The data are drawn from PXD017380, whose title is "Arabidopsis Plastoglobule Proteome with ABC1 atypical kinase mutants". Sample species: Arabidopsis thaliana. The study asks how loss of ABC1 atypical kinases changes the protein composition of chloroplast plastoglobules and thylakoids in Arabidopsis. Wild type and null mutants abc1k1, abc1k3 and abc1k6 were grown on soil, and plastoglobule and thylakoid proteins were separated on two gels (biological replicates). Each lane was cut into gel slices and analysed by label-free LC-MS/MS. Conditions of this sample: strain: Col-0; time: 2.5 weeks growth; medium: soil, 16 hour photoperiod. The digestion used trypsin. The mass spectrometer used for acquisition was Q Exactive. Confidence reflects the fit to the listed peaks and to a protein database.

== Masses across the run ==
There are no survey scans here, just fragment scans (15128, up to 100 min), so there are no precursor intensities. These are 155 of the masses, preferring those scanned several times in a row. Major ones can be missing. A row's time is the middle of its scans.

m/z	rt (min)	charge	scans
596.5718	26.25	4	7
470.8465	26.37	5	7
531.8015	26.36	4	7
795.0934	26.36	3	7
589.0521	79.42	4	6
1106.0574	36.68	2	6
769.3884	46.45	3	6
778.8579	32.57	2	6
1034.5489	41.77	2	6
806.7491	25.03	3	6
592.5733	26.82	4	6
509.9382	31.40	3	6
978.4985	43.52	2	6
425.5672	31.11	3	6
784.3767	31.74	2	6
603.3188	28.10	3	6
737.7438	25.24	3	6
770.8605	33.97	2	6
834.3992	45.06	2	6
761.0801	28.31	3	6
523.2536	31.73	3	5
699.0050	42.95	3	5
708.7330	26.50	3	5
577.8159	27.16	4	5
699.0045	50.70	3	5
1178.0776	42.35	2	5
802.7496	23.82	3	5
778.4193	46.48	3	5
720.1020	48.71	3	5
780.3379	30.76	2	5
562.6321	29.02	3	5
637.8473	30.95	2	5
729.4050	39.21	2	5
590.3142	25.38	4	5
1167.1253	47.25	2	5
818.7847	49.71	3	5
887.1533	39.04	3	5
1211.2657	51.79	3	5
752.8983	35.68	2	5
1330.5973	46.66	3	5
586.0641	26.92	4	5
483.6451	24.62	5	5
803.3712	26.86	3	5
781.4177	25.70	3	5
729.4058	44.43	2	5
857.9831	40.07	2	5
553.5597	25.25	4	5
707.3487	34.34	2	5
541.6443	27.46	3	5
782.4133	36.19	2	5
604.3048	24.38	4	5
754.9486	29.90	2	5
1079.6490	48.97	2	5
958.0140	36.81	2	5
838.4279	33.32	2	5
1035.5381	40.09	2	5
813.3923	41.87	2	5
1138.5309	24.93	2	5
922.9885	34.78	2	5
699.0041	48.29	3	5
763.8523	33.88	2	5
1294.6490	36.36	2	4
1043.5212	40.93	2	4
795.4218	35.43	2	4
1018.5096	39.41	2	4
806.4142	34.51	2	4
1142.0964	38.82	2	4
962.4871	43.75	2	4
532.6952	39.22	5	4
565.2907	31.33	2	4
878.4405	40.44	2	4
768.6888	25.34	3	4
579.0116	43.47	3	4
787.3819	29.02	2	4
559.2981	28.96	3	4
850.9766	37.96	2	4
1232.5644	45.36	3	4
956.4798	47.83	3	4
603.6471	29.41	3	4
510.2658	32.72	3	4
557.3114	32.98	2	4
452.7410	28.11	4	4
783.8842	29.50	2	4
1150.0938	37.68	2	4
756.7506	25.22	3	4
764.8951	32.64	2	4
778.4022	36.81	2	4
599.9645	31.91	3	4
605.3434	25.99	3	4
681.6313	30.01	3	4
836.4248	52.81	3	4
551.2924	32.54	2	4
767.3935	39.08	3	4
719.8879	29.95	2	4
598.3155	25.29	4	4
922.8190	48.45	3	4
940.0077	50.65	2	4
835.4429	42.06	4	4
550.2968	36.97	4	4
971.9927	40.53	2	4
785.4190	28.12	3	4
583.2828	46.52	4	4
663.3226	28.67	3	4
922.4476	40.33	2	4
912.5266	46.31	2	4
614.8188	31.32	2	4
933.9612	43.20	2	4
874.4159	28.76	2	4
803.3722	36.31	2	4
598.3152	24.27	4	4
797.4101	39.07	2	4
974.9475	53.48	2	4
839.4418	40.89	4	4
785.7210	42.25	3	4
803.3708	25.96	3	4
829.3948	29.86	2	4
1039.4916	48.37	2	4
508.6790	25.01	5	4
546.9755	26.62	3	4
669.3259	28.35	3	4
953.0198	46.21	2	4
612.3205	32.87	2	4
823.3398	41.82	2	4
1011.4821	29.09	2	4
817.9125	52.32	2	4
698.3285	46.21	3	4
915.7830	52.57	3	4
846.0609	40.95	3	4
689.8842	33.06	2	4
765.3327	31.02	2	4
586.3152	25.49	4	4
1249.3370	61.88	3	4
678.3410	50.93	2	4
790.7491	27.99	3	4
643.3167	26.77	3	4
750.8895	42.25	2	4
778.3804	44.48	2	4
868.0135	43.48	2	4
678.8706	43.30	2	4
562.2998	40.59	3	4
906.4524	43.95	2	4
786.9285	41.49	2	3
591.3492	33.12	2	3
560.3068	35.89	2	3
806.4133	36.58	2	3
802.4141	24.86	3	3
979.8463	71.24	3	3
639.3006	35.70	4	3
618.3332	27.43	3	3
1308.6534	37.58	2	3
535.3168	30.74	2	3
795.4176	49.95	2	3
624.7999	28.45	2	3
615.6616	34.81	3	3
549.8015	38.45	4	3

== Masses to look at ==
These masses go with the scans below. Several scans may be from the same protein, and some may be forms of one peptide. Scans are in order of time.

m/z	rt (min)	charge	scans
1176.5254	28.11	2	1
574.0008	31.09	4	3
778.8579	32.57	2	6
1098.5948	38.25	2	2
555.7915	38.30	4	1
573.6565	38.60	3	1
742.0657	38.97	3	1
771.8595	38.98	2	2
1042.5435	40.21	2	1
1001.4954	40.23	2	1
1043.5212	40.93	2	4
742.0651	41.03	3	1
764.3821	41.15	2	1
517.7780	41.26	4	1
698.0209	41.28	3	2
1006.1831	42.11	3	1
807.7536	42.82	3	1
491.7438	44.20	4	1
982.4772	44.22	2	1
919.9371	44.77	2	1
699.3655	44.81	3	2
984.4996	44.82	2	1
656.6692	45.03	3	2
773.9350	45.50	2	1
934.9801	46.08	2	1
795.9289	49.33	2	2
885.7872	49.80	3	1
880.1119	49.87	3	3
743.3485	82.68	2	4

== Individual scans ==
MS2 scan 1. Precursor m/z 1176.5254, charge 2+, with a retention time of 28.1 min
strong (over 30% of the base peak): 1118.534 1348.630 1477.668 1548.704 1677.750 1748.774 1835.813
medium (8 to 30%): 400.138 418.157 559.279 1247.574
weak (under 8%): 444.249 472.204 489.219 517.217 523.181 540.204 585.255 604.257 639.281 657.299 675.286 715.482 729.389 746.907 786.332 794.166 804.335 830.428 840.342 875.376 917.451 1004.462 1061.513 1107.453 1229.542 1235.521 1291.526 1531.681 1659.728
Peptide matches: {"NSSEVSAEAETEGGSSTAVDEAPK": 0.99}
From: NAD(P)H-quinone oxidoreductase subunit U, chloroplastic (ndhU, Q84VQ4)
Matched peaks:
1835.813	y19
1548.704	y16
1677.750	y17
1118.534	y12
1348.630	y14
1748.774	y18
1477.668	y15
1247.574	y13
559.279	y5
418.157	b4
1061.513	y11
444.249	y4
917.451	y9
517.217	b5
1659.728	y17-H2O
1531.681	y16-NH3
804.335	b8
830.428	y8
875.376	b9
1291.526	b13
729.389	y7
675.286	b7
604.257	b6
786.332	b8-H2O

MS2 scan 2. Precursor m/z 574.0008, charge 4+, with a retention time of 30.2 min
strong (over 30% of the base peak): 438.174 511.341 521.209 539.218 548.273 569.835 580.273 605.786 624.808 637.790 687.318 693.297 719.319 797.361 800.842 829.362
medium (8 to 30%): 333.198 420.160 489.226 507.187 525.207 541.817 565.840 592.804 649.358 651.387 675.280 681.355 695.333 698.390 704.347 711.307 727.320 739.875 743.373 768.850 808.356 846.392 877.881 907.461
Peptide matches: {"EHGNTPGYYDGRYW(diox)TMWK": 0.20, "EHGNTPGYYDGRYWTM(diox)WK": 0.15}
From: Ribulose bisphosphate carboxylase small subunit 2B, chloroplastic (RBCS-2B, P10797) (or a close relative), if the peptide is right
Matched peaks, taking the likeliest candidate:
719.319	y10++
829.362	y12++
637.790	y9++
580.273	y8++
539.218	b5
693.297	b7
521.209	b5-H2O
438.174	b4
800.842	y11++
420.160	b4-H2O
333.198	y2
877.881	y13++
675.280	b7-H2O

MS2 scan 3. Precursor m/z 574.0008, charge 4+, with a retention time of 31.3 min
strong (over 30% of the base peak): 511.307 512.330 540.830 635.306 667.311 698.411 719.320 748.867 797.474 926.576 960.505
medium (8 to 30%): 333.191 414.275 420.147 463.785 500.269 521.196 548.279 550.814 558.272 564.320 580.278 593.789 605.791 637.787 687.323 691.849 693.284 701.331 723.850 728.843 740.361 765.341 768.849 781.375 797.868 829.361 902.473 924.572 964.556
Peptide matches: {"EHGNTPGYYDGRYW(diox)TMWK": 0.20, "EHGNTPGYYDGRYWTM(diox)WK": 0.15}
From: Ribulose bisphosphate carboxylase small subunit 2B, chloroplastic (RBCS-2B, P10797) (or a close relative), if the peptide is right
Matched peaks, taking the likeliest candidate:
719.320	y10++
829.361	y12++
637.787	y9++
580.278	y8++
765.341	y5-H2O
693.284	b7
333.191	y2

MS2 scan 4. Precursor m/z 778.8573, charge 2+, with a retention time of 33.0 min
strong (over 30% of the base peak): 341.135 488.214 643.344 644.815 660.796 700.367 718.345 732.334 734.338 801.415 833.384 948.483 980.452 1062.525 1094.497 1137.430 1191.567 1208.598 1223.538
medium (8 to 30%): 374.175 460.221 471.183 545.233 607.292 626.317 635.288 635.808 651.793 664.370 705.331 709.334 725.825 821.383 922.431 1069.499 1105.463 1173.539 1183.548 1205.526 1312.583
Peptide matches: {"FPENFTSC(cam)QDLAK": 0.75}
Matched peaks:
734.338	y6
488.214	b4
635.288	b5
1312.583	y11
607.292	a5
1183.548	y10
922.431	y8
374.175	b3
471.183	b4-NH3
705.331	y12++
460.221	a4
1069.499	y9
821.383	y7

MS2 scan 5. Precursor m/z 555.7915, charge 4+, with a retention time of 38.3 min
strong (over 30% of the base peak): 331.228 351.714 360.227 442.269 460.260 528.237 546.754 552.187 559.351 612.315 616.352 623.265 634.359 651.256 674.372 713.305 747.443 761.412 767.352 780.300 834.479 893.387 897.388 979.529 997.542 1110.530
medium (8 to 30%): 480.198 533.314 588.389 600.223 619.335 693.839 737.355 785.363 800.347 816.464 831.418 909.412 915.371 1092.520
Peptide matches: {"KKFETLSYLPDLSDVELAK, carrying an aluminium ion in place of three protons (+23.958 Da) at an undetermined site": 0.90}
From: Ribulose bisphosphate carboxylase small subunit 2B, chloroplastic (RBCS-2B, P10797) (or a close relative)
Matched peaks:
997.542	b8
1110.530	y10
761.412	y7
651.256	int PD(al)LSDV
331.228	y3
634.359	b5
612.315	y11++
674.372	y6
559.351	y5
552.187	int PD(al)LSD
442.269	y4-H2O
979.529	b8-H2O
747.443	b6
546.754	y10-H2O++
616.352	b5-H2O
834.479	b7
1092.520	y10-H2O
737.355	y13++
533.314	b4
831.418	b14++
693.839	y12++
816.464	b7-H2O

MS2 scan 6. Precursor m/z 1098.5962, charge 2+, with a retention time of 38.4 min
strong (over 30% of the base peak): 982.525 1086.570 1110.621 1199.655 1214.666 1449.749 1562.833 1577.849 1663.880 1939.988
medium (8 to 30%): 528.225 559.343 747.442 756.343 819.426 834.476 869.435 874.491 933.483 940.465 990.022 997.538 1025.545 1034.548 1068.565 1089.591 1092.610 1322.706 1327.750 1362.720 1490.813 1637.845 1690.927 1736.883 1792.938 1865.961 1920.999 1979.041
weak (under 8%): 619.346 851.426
Compared with scan 5, the neutral mass is about 23.96 Da lighter. Recurring here: that scan's b6, b7, b8 and y5. Moved by the same mass, divided by the ion's charge: that scan's b14++ to 819.426, y10 to 1086.570.
Peptide matches: {"KKFETLSYLPDLSDVELAK": 0.99}
From: Ribulose bisphosphate carboxylase small subunit 2B, chloroplastic (RBCS-2B, P10797) (or a close relative)
Matched peaks:
1086.570	y10
1449.749	y13
1110.621	b9
1199.655	y11
1939.988	y17
1562.833	y14
1663.880	y15
1362.720	y12
1792.938	y16
1089.591	parent-H2O++
997.538	b8
1865.961	b16
1637.845	b14
747.442	b6
874.491	y8
933.483	b16++
1034.548	y18++
834.476	b7
1979.041	b17
819.426	b14++
559.343	y5
1025.545	b18++
1092.610	b9-H2O
990.022	b17++
1322.706	b11
1068.565	y10-H2O

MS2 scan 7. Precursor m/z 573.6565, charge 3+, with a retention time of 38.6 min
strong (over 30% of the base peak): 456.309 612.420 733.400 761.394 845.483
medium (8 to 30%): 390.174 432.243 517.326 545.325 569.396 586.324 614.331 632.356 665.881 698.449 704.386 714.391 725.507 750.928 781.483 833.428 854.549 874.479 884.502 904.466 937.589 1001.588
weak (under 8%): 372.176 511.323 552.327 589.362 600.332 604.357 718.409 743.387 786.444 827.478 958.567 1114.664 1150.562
Peptide matches: {"RFAGLSEIM(ox)EIPVLK": 0.99}
From: Large ribosomal subunit protein bL31c (RPL31, Q9FWS4)
Matched peaks:
761.394	b7
845.483	y7
733.400	a7
545.325	b5
698.449	y6
874.479	b8
632.356	b6
781.483	y7-CH4SO
432.243	b4
517.326	a5
390.174	int EIM(ox)
569.396	y5
1150.562	b10
552.327	parent-CH4SO+++
827.478	y7-H2O
604.357	a6
743.387	b7-H2O
958.567	y8

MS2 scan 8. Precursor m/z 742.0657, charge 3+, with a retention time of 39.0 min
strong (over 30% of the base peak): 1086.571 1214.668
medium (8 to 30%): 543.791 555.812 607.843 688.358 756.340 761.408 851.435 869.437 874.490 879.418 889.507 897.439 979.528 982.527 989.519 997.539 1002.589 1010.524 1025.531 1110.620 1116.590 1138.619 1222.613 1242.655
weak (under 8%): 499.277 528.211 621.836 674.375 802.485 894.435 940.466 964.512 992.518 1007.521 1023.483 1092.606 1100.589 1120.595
Peptide matches: {"KKFETLS(fo)YLPDLSDVELAK": 0.10, "KK(fo)FETLSYLPDLSDVELAK": 0.10, "K(fo)KFETLSYLPDLSDVELAK": 0.05, "KKFET(fo)LSYLPDLSDVELAK": 0.05}
From: Ribulose bisphosphate carboxylase small subunit 2B, chloroplastic (RBCS-2B, P10797) (or a close relative), if the peptide is right
Matched peaks, taking the likeliest candidate:
1086.571	y10
1138.619	b9
543.791	y10++
989.519	y9
1025.531	b8
761.408	y7
874.490	y8
997.539	a8
1110.620	a9
674.375	y6
1007.521	b8-H2O

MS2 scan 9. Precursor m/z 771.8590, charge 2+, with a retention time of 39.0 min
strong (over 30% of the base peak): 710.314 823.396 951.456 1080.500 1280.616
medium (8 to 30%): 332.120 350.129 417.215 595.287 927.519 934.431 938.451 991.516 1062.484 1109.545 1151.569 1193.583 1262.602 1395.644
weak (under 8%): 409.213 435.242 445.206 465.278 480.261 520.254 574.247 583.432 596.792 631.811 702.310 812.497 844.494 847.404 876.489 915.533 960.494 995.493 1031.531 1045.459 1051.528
Peptide matches: {"FDSLEQLDE(cam)FSR": 0.70}
From: Cytochrome b559 subunit alpha (psbE, P56779), if the peptide is right
Matched peaks:
1080.500	y8
951.456	y7
823.396	y6
1280.616	y10
710.314	y5
1193.583	y9
595.287	y4
1062.484	y8-H2O
1395.644	y11
934.431	y7-NH3
1262.602	y10-H2O
445.206	b4-H2O
631.811	y10-H2O++
702.310	b6-H2O
574.247	b5-H2O

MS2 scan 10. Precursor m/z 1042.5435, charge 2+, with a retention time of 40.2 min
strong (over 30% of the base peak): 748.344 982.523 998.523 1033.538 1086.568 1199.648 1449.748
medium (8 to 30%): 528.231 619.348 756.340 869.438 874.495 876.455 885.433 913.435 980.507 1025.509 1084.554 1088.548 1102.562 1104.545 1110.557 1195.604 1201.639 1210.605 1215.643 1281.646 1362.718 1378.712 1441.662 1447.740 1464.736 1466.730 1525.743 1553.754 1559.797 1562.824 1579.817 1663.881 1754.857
Peptide matches: unassigned

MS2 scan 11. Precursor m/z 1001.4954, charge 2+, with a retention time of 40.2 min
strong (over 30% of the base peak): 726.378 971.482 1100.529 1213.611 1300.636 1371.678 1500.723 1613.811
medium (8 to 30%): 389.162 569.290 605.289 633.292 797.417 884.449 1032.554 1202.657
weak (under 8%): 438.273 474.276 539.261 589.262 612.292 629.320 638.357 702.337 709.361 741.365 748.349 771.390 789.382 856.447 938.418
Peptide matches: {"GIAM(ox)LEASLESSAPPLEDR": 0.99}
From: Mitochondrial fission 1 protein A (FIS1A, Q9M1J1)
Matched peaks:
1371.678	y13
726.378	y6
1300.636	y12
1500.723	y14
971.482	y9
1100.529	y10
1613.811	y15
1213.611	y11
884.449	y8
797.417	y7
629.320	y5
789.382	b8
438.273	b5-CH4SO
709.361	y6-NH3
612.292	y5-NH3

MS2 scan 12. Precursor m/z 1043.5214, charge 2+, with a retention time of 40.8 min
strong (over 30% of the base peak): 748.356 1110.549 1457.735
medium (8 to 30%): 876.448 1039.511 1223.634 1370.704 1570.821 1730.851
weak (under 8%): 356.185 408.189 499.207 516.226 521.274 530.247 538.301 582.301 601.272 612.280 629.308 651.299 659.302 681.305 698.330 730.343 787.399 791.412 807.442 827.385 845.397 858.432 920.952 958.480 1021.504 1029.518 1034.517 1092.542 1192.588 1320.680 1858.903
Peptide matches: {"QVQC(cam)ISFIAYKPPSFTEA": 0.99}
From: Ribulose bisphosphate carboxylase small subunit 2B, chloroplastic (RBCS-2B, P10797) (or a close relative)
Matched peaks:
748.356	y7
1457.735	y13
1110.549	y10
876.448	y8
1223.634	y11
1039.511	y9
1730.851	y15
1370.704	y12
1570.821	y14
1034.517	parent-H2O++
1858.903	y16
730.343	y7-H2O
1320.680	b11-H2O
651.299	y6
659.302	int PPSFTE
958.480	b8-H2O
1029.518	b9-H2O
516.226	b4
698.330	b6-H2O
612.280	b5-NH3
845.397	b7-H2O
1192.588	b10-H2O
1021.504	y9-H2O
629.308	b5
1092.542	y10-H2O
858.432	y8-H2O
920.952	y16-H2O++

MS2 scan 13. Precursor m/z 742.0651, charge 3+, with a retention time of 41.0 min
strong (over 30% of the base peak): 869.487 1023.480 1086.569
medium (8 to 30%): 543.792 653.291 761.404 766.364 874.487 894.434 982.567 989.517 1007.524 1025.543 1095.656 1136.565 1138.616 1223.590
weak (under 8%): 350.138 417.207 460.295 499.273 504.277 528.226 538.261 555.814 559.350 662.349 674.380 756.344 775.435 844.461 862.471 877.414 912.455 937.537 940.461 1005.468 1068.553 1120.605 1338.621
Peptide matches: {"KK(fo)FETLSYLPDLSDVELAK": 0.50, "K(fo)KFETLSYLPDLSDVELAK": 0.20, "(fo)-KKFETLSYLPDLSDVELAK": 0.10, "KKFET(fo)LSYLPDLSDVELAK": 0.05}
From: Ribulose bisphosphate carboxylase small subunit 2B, chloroplastic (RBCS-2B, P10797) (or a close relative)
Matched peaks, taking the likeliest candidate:
1086.569	y10
543.792	y10++
989.517	y9
1138.616	b9
874.487	y8
1025.543	b8
761.404	y7
1007.524	b8-H2O
775.435	b6
862.471	b7
1120.605	b9-H2O
674.380	y6
559.350	y5
844.461	b7-H2O
662.349	b5
1068.553	y10-H2O

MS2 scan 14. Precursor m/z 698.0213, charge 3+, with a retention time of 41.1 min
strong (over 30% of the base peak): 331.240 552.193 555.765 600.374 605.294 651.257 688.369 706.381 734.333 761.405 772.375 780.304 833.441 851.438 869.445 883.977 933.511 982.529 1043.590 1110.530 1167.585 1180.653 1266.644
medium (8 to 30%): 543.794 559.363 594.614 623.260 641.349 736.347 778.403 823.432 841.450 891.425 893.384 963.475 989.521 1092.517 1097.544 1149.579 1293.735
Peptide matches: no confident match

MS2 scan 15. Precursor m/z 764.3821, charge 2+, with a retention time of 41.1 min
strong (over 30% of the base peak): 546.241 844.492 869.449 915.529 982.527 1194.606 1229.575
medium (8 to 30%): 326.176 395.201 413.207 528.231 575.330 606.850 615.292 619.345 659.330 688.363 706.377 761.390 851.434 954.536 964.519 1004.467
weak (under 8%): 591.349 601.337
Peptide matches: {"KFETLSYLPDLSD": 0.90}
From: Ribulose bisphosphate carboxylase small subunit 2B, chloroplastic (RBCS-2B, P10797) (or a close relative)
Matched peaks:
982.527	b8
1194.606	b10
546.241	y5
869.449	b7
964.519	b8-H2O
413.207	int PDLS
954.536	a8
659.330	y6
851.434	b7-H2O
706.377	b6
688.363	b6-H2O
619.345	b5
528.231	y5-H2O
601.337	b5-H2O
591.349	a5

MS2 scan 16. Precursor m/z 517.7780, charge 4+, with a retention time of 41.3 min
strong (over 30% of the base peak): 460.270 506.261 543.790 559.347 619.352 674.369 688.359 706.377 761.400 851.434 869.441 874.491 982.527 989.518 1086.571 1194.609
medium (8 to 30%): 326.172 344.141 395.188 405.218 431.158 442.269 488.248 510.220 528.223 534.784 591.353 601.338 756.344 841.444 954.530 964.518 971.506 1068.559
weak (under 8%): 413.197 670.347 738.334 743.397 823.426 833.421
Relative to scan 6, this peptide measures about 128.09 Da lighter. Recurring here: that scan's y5, y8 and y10. Moved by the same mass: that scan's b6 to 619.352 (b5 here), b7 to 706.377 (b6 here), b8 to 869.441 (b7 here), b9 to 982.527 (b8 here), b11 to 1194.609 (b10 here).
Peptide matches: {"KFETLSYLPDLSDVELAK": 0.99}
From: Ribulose bisphosphate carboxylase small subunit 2B, chloroplastic (RBCS-2B, P10797) (or a close relative)
Matched peaks:
869.441	b7
761.400	y7
982.527	b8
674.369	y6
1086.571	y10
989.518	y9
543.790	y10++
460.270	y4
559.347	y5
1194.609	b10
874.491	y8
506.261	b4
706.377	b6
851.434	b7-H2O
688.359	b6-H2O
619.352	b5
488.248	b4-H2O
964.518	b8-H2O
326.172	int LPD
442.269	y4-H2O
841.444	a7
534.784	y10-H2O++
601.338	b5-H2O
1068.559	y10-H2O
405.218	b3
954.530	a8
971.506	y9-H2O
591.353	a5
743.397	y7-H2O

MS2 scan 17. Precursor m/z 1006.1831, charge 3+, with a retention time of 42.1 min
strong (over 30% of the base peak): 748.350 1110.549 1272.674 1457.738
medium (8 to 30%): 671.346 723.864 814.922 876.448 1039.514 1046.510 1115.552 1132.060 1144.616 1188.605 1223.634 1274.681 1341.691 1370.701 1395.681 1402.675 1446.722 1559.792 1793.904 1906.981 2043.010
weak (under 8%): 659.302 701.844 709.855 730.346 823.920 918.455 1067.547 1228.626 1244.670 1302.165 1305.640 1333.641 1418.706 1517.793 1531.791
Peptide matches: {"IIGFDNTRQVQC(pam)ISFIAYKPPSFTEA": 0.40}
From: Ribulose bisphosphate carboxylase small subunit 2B, chloroplastic (RBCS-2B, P10797) (or a close relative), if the peptide is right
Matched peaks:
748.350	y7
1272.674	b11
1110.549	y10
1457.738	y13
1395.681	y24++
1039.514	y9
1144.616	b10
1223.634	y11
876.448	y8
814.922	b14-H2O++
1370.701	y12
1559.792	b13
723.864	b12++
1446.722	b12
1906.981	b16
1793.904	b15
823.920	b14++
1244.670	a11
659.302	int PPSFTE
730.346	y7-H2O

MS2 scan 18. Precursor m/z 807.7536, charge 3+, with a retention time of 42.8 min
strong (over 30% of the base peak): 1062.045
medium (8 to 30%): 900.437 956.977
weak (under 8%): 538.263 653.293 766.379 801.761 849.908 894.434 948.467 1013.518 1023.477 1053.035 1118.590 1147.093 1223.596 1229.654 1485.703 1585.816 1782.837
Peptide matches: {"QGIPLITGRFDSLEQLDEFSR": 0.99}
From: Cytochrome b559 subunit alpha (psbE, P56779)
Matched peaks:
1062.045	y18++
956.977	y16++
900.437	y15++
1013.518	y17++
1223.596	y10
1053.035	y18-H2O++
1147.093	y20++
1118.590	y19++
538.263	y4
849.908	y14++
894.434	y7
1782.837	y15-NH3
1023.477	y8
766.379	y6
653.293	y5
948.467	y16-NH3++
1485.703	y12

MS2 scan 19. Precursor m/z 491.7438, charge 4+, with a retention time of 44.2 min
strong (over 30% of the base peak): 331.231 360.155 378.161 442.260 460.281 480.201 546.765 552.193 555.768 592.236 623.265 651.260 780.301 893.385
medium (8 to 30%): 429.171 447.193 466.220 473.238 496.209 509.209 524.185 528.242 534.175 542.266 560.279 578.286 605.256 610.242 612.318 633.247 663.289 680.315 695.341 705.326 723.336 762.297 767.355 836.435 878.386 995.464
Peptide matches: {"FETLSYLPDLSDVELAK plus an aluminium ion in place of three protons (+23.958 Da), site not determined": 0.40}
From: Ribulose bisphosphate carboxylase small subunit 2B, chloroplastic (RBCS-2B, P10797) (or a close relative), if the peptide is right
Matched peaks:
460.281	y4
651.260	int PDLSD(al)V
555.768	y10++
552.193	int PDLSD(al)
442.260	y4-H2O
331.231	y3
360.155	b3-H2O
378.161	b3
546.765	y10-H2O++
836.435	b7-H2O
560.279	b5-H2O
723.336	b6-H2O
612.318	y11++
767.355	y7-H2O
578.286	b5
680.315	y6-H2O
995.464	y9-H2O
473.238	b4-H2O

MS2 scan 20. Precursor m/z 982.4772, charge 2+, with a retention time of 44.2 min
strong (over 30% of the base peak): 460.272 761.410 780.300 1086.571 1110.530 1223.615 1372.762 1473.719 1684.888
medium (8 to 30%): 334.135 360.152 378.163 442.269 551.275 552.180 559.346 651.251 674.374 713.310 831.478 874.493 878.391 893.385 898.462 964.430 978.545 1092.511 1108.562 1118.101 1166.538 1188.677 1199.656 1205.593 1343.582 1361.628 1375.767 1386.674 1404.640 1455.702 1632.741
Compared with scan 5, this peptide measures about 256.20 Da lighter. Shared peaks include that scan's y5, y6, y7 and y10. Moved by the same mass: scan 5's b5 to 378.163 (b3 here).
Peptide matches: {"FETLSYLPDLSDVELAK with an aluminium ion in place of three protons (+23.958 Da) (unlocalised)": 0.90}
From: Ribulose bisphosphate carboxylase small subunit 2B, chloroplastic (RBCS-2B, P10797) (or a close relative)
Matched peaks:
1110.530	y10
460.272	y4
761.410	y7
1473.719	y13
1223.615	y11
1386.674	y12
1455.702	y13-H2O
1092.511	y10-H2O
559.346	y5
378.163	b3
360.152	b3-H2O
1205.593	y11-H2O
674.374	y6
442.269	y4-H2O
874.493	y8

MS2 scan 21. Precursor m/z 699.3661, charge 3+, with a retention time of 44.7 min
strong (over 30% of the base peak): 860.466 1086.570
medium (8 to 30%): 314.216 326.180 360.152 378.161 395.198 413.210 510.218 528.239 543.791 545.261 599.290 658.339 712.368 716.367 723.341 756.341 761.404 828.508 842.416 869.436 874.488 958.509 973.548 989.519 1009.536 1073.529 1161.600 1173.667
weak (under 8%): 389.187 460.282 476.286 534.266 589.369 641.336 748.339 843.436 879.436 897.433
Peptide matches: {"K(fo)FETLSYLPDLSDVELAK": 0.25, "(fo)-KFETLSYLPDLSDVELAK": 0.10}
From: Ribulose bisphosphate carboxylase small subunit 2B, chloroplastic (RBCS-2B, P10797) (or a close relative), if the peptide is right
Matched peaks, taking the likeliest candidate:
1086.570	y10
543.791	y10++
989.519	y9
761.404	y7
874.488	y8
716.367	b6-H2O
460.282	y4
897.433	b7
879.436	b7-H2O
534.266	b4

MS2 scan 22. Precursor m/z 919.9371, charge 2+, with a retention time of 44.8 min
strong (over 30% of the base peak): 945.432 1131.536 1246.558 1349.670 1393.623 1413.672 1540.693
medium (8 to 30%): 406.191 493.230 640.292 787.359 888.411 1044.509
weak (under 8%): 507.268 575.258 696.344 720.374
Peptide matches: {"IGQFFDSVGTFFSGSDK": 0.99}
From: Mitochondrial fission 1 protein A (FIS1A, Q9M1J1)
Matched peaks:
1393.623	y13
945.432	y9
1246.558	y12
1540.693	y14
1131.536	y11
1044.509	y10
640.292	y6
493.230	y5
888.411	y8
787.359	y7
406.191	y4

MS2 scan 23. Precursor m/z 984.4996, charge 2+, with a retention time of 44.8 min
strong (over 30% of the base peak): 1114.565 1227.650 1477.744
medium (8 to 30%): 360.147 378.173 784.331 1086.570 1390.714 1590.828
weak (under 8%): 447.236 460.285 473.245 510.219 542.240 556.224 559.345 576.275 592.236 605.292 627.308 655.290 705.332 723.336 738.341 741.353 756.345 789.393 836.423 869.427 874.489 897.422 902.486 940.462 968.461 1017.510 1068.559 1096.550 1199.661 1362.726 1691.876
Compared with scan 20, the neutral mass is about 4.04 Da heavier. Shared peaks include scan 20's y5. Moved by the same mass: that scan's y10 to 1114.565, y11 to 1227.650, y12 to 1390.714, y13 to 1477.744.
Peptide matches: {"FETLSYLPDLS(fo)DVELAK": 0.85}
From: Ribulose bisphosphate carboxylase small subunit 2B, chloroplastic (RBCS-2B, P10797) (or a close relative)
Matched peaks:
1114.565	y10
1477.744	y13
1227.650	y11
1390.714	y12
1590.828	y14
1691.876	y15
902.486	y8
559.345	y5
723.336	b6-H2O
556.224	int PDLS(fo)D
1017.510	y9
655.290	int PDLS(fo)DV
473.245	b4-H2O
789.393	y7
1096.550	y10-H2O
836.423	b7-H2O
741.353	b6

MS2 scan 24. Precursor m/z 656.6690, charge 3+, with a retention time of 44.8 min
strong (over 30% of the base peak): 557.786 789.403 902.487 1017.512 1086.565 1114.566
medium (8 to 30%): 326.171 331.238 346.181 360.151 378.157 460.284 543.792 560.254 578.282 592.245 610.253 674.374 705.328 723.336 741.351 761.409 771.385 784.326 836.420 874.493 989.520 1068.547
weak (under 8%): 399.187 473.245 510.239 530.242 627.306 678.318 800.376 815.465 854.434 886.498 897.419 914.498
Same neutral mass as scan 23, in a different charge state and at about the same time. Shared peaks include scan 23's b6, y7, y8, y9 and y10.
Peptide matches: {"FETLSYLPDLS(fo)DVELAK": 0.90}
From: Ribulose bisphosphate carboxylase small subunit 2B, chloroplastic (RBCS-2B, P10797) (or a close relative)
Matched peaks:
1114.566	y10
1017.512	y9
557.786	y10++
789.403	y7
902.487	y8
723.336	b6-H2O
674.374	y6
360.151	b3-H2O
326.171	int LPD
460.284	y4
331.238	y3
741.351	b6
771.385	y7-H2O
836.420	b7-H2O
578.282	b5
473.245	b4-H2O
854.434	b7

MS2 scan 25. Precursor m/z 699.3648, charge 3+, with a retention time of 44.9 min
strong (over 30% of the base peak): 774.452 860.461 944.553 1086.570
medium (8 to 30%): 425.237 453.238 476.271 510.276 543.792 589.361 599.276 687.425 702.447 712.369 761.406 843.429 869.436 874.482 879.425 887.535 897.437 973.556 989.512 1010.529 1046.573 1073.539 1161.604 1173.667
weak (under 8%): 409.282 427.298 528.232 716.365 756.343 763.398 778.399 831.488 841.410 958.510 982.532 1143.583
Peptide matches: {"K(fo)FETLSYLPDLSDVELAK": 0.15, "KFETLS(fo)YLPDLSDVELAK": 0.10, "KFET(fo)LSYLPDLSDVELAK": 0.05}
From: Ribulose bisphosphate carboxylase small subunit 2B, chloroplastic (RBCS-2B, P10797) (or a close relative), if the peptide is right
Matched peaks, taking the likeliest candidate:
1086.570	y10
543.792	y10++
761.406	y7
989.512	y9
897.437	b7
869.436	a7
874.482	y8
1010.529	b8
879.425	b7-H2O
716.365	b6-H2O
982.532	a8
528.232	int PDLSD

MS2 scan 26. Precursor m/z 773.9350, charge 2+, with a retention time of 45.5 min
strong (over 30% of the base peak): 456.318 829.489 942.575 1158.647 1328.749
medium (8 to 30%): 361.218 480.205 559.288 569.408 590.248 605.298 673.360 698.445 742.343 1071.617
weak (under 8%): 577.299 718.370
Peptide matches: {"FAGLSEIMEIPVLK": 0.99}
From: Large ribosomal subunit protein bL31c (RPL31, Q9FWS4)
Matched peaks:
456.318	y4
1158.647	y10
829.489	y7
942.575	y8
1328.749	y12
1071.617	y9
605.298	b6
569.408	y5
698.445	y6
577.299	a6
718.370	b7

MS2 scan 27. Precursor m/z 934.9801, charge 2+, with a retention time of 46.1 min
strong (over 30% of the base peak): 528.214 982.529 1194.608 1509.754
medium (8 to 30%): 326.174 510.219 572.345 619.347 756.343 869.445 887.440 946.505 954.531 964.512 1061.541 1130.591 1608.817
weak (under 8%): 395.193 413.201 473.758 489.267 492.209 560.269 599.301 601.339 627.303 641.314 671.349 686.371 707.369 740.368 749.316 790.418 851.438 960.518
Compared with scan 16, this peptide measures about 199.14 Da lighter. Shared peaks include that scan's b5, b7, b8 and b10. Moved by the same mass: that scan's y10 to 887.440 (y8 here).
Peptide matches: {"KFETLSYLPDLSDVEL": 0.90}
From: Ribulose bisphosphate carboxylase small subunit 2B, chloroplastic (RBCS-2B, P10797) (or a close relative)
Matched peaks:
982.529	b8
1509.754	b13
1194.608	b10
869.445	b7
1608.817	b14
887.440	y8
326.174	int LPD
964.512	b8-H2O
619.347	b5
954.531	a8
627.303	int PDLSDV
851.438	b7-H2O
601.339	b5-H2O

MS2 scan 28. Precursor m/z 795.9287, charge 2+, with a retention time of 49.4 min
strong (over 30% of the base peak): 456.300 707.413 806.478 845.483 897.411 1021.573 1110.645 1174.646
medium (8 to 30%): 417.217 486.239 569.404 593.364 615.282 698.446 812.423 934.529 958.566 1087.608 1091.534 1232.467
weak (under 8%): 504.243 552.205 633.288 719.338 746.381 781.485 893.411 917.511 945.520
Peptide matches: {"(fo)-FAGLSEIM(ox)EIPVLK": 0.30}
From: Large ribosomal subunit protein bL31c (RPL31, Q9FWS4), if the peptide is right
Matched peaks:
1174.646	y10
1110.645	y10-CH4SO
845.483	y7
417.217	b4
958.566	y8
1087.608	y9
615.282	b6-H2O
486.239	b5-H2O
698.446	y6
569.404	y5
781.485	y7-CH4SO
893.411	b8
746.381	b7
633.288	b6
504.243	b5

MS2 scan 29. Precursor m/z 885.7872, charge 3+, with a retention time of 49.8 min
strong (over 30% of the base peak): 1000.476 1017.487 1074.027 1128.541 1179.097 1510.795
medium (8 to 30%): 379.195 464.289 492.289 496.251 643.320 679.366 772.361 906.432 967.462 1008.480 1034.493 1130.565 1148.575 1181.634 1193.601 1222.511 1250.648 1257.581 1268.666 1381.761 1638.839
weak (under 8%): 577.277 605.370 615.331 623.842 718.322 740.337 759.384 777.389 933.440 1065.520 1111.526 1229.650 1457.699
Compared with scan 18, this peptide measures about 234.10 Da heavier. Moved by the same mass: that scan's y4 to 772.361 (y6 here), y6 to 1000.476 (y8 here), y7 to 1128.541 (y9 here), y8 to 1257.581 (y10 here), y10 to 1457.699 (y12 here).
Peptide matches: {"QGIPLITGRFDSLEQLDEFSRSF": 0.99}
From: Cytochrome b559 subunit alpha (psbE, P56779)
Matched peaks:
1074.027	y18++
1017.487	y17++
1179.097	y20++
1000.476	y8
1510.795	b14-NH3
1128.541	y9
1638.839	b15-NH3
772.361	y6
1193.601	b21-NH3++
379.195	b4-NH3
1257.581	y10
1008.480	y17-H2O++
1181.634	b11-NH3
643.320	y5
492.289	b5-NH3
1130.565	y19++
1268.666	b12-NH3
496.251	y4
1381.761	b13-NH3
1457.699	y12
605.370	b6-NH3
1065.520	y18-NH3++

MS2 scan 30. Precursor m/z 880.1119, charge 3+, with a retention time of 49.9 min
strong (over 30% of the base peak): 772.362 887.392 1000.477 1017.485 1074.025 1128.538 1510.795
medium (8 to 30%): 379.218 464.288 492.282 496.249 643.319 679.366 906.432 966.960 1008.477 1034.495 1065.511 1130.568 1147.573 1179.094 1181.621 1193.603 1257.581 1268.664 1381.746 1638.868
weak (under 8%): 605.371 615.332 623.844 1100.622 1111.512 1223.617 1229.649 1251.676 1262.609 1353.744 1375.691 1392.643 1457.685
Relative to scan 29, the neutral mass is about 17.03 Da lighter. The peaks in common include that scan's y8, y9, y10, y12, y17++, y18++, y19++ and y20++.
Peptide matches: {"(pyro)-QGIPLITGRFDSLEQLDEFSRSF": 0.99}
From: Cytochrome b559 subunit alpha (psbE, P56779)
Matched peaks:
1017.485	y17++
1074.025	y18++
887.392	y7
1510.795	b14
1000.477	y8
1128.538	y9
772.362	y6
1638.868	b15
1179.094	y20++
966.960	y16++
1193.603	b21++
1381.746	b13
1008.477	y17-H2O++
1268.664	b12
1065.511	y18-NH3++
643.319	y5
492.282	b5
1257.581	y10
1130.568	y19++
464.288	a5
496.249	y4
1181.621	b11
1457.685	y12
1111.512	y9-NH3
605.371	b6

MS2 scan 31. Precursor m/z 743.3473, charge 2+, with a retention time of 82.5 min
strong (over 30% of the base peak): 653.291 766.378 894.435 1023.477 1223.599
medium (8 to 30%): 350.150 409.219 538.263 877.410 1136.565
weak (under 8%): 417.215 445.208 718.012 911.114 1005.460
Relative to scan 18, the neutral mass is about 935.56 Da lighter. The peaks in common include that scan's y4, y5, y6, y7, y8 and y10.
Peptide matches: {"FDSLEQLDEFSR": 0.99}
From: Cytochrome b559 subunit alpha (psbE, P56779)
Matched peaks:
1023.477	y8
894.435	y7
1223.599	y10
766.378	y6
653.291	y5
1136.565	y9
538.263	y4
877.410	y7-NH3
409.219	y3
1005.460	y8-H2O
445.208	b4-H2O

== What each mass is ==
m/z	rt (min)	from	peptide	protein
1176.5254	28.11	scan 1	NSSEVSAEAETEGGSSTAVDEAPK	ndhU
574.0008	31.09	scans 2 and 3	EHGNTPGYYDGRYW(diox)TMWK (only a guess)	RBCS-2B (or a close relative), if the peptide is right
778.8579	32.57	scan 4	FPENFTSC(cam)QDLAK (uncertain)	-
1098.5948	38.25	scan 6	KKFETLSYLPDLSDVELAK	RBCS-2B (or a close relative)
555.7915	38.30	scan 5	KKFETLSYLPDLSDVELAK + an aluminium ion in place of three protons (+23.958 Da) (site open)	RBCS-2B (or a close relative)
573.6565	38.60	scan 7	RFAGLSEIM(ox)EIPVLK	RPL31
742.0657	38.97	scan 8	KKFETLS(fo)YLPDLSDVELAK (only a guess)	RBCS-2B (or a close relative), if the peptide is right
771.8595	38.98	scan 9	FDSLEQLDE(cam)FSR (uncertain)	psbE, if the peptide is right
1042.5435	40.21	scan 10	not assigned	-
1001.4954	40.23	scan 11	GIAM(ox)LEASLESSAPPLEDR	FIS1A
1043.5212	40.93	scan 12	QVQC(cam)ISFIAYKPPSFTEA	RBCS-2B (or a close relative)
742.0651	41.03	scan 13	KK(fo)FETLSYLPDLSDVELAK (site uncertain)	RBCS-2B (or a close relative)
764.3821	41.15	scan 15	KFETLSYLPDLSD	RBCS-2B (or a close relative)
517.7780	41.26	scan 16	KFETLSYLPDLSDVELAK	RBCS-2B (or a close relative)
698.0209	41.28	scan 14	not assigned	-
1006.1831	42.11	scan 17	IIGFDNTRQVQC(pam)ISFIAYKPPSFTEA (only a guess)	RBCS-2B (or a close relative), if the peptide is right
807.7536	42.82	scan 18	QGIPLITGRFDSLEQLDEFSR	psbE
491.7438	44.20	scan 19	FETLSYLPDLSDVELAK and an aluminium ion in place of three protons (+23.958 Da), position not fixed by the fragments (only a guess)	RBCS-2B (or a close relative), if the peptide is right
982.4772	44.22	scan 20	FETLSYLPDLSDVELAK plus an aluminium ion in place of three protons (+23.958 Da), site not determined	RBCS-2B (or a close relative)
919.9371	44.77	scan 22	IGQFFDSVGTFFSGSDK	FIS1A
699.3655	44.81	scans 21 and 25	K(fo)FETLSYLPDLSDVELAK (only a guess)	RBCS-2B (or a close relative), if the peptide is right
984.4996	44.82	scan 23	FETLSYLPDLS(fo)DVELAK	RBCS-2B (or a close relative)
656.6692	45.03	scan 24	FETLSYLPDLS(fo)DVELAK	RBCS-2B (or a close relative)
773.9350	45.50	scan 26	FAGLSEIMEIPVLK	RPL31
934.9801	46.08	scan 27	KFETLSYLPDLSDVEL	RBCS-2B (or a close relative)
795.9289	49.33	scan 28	(fo)-FAGLSEIM(ox)EIPVLK (only a guess)	RPL31, if the peptide is right
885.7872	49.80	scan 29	QGIPLITGRFDSLEQLDEFSRSF	psbE
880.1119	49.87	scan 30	(pyro)-QGIPLITGRFDSLEQLDEFSRSF	psbE
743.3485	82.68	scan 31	FDSLEQLDEFSR	psbE

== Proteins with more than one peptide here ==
- Scans 5, 6, 12, 13, 15, 16, 20, 23, 24 and 27: 6 peptides of Ribulose bisphosphate carboxylase small subunit 2B, chloroplastic (RBCS-2B, P10797). These scans cover residues 65-83 and 164-181 of its 181 residues. Each could also come from a close relative. Scans 2, 3, 8, 17, 19, 21 and 25 may belong here too.
- Scans 7 and 26: 2 peptides of Large ribosomal subunit protein bL31c (RPL31, Q9FWS4). These scans cover residues 112-126 of its 144 residues. Scan 28 may belong here too.
- Scans 11 and 22: 2 peptides of Mitochondrial fission 1 protein A (FIS1A, Q9M1J1). These scans cover residues 5-21 and 72-90 of its 170 residues.
- Scans 18, 29, 30 and 31: 3 peptides of Cytochrome b559 subunit alpha (psbE, P56779). These scans cover residues 61-83 of its 83 residues. Scan 9 may belong here too.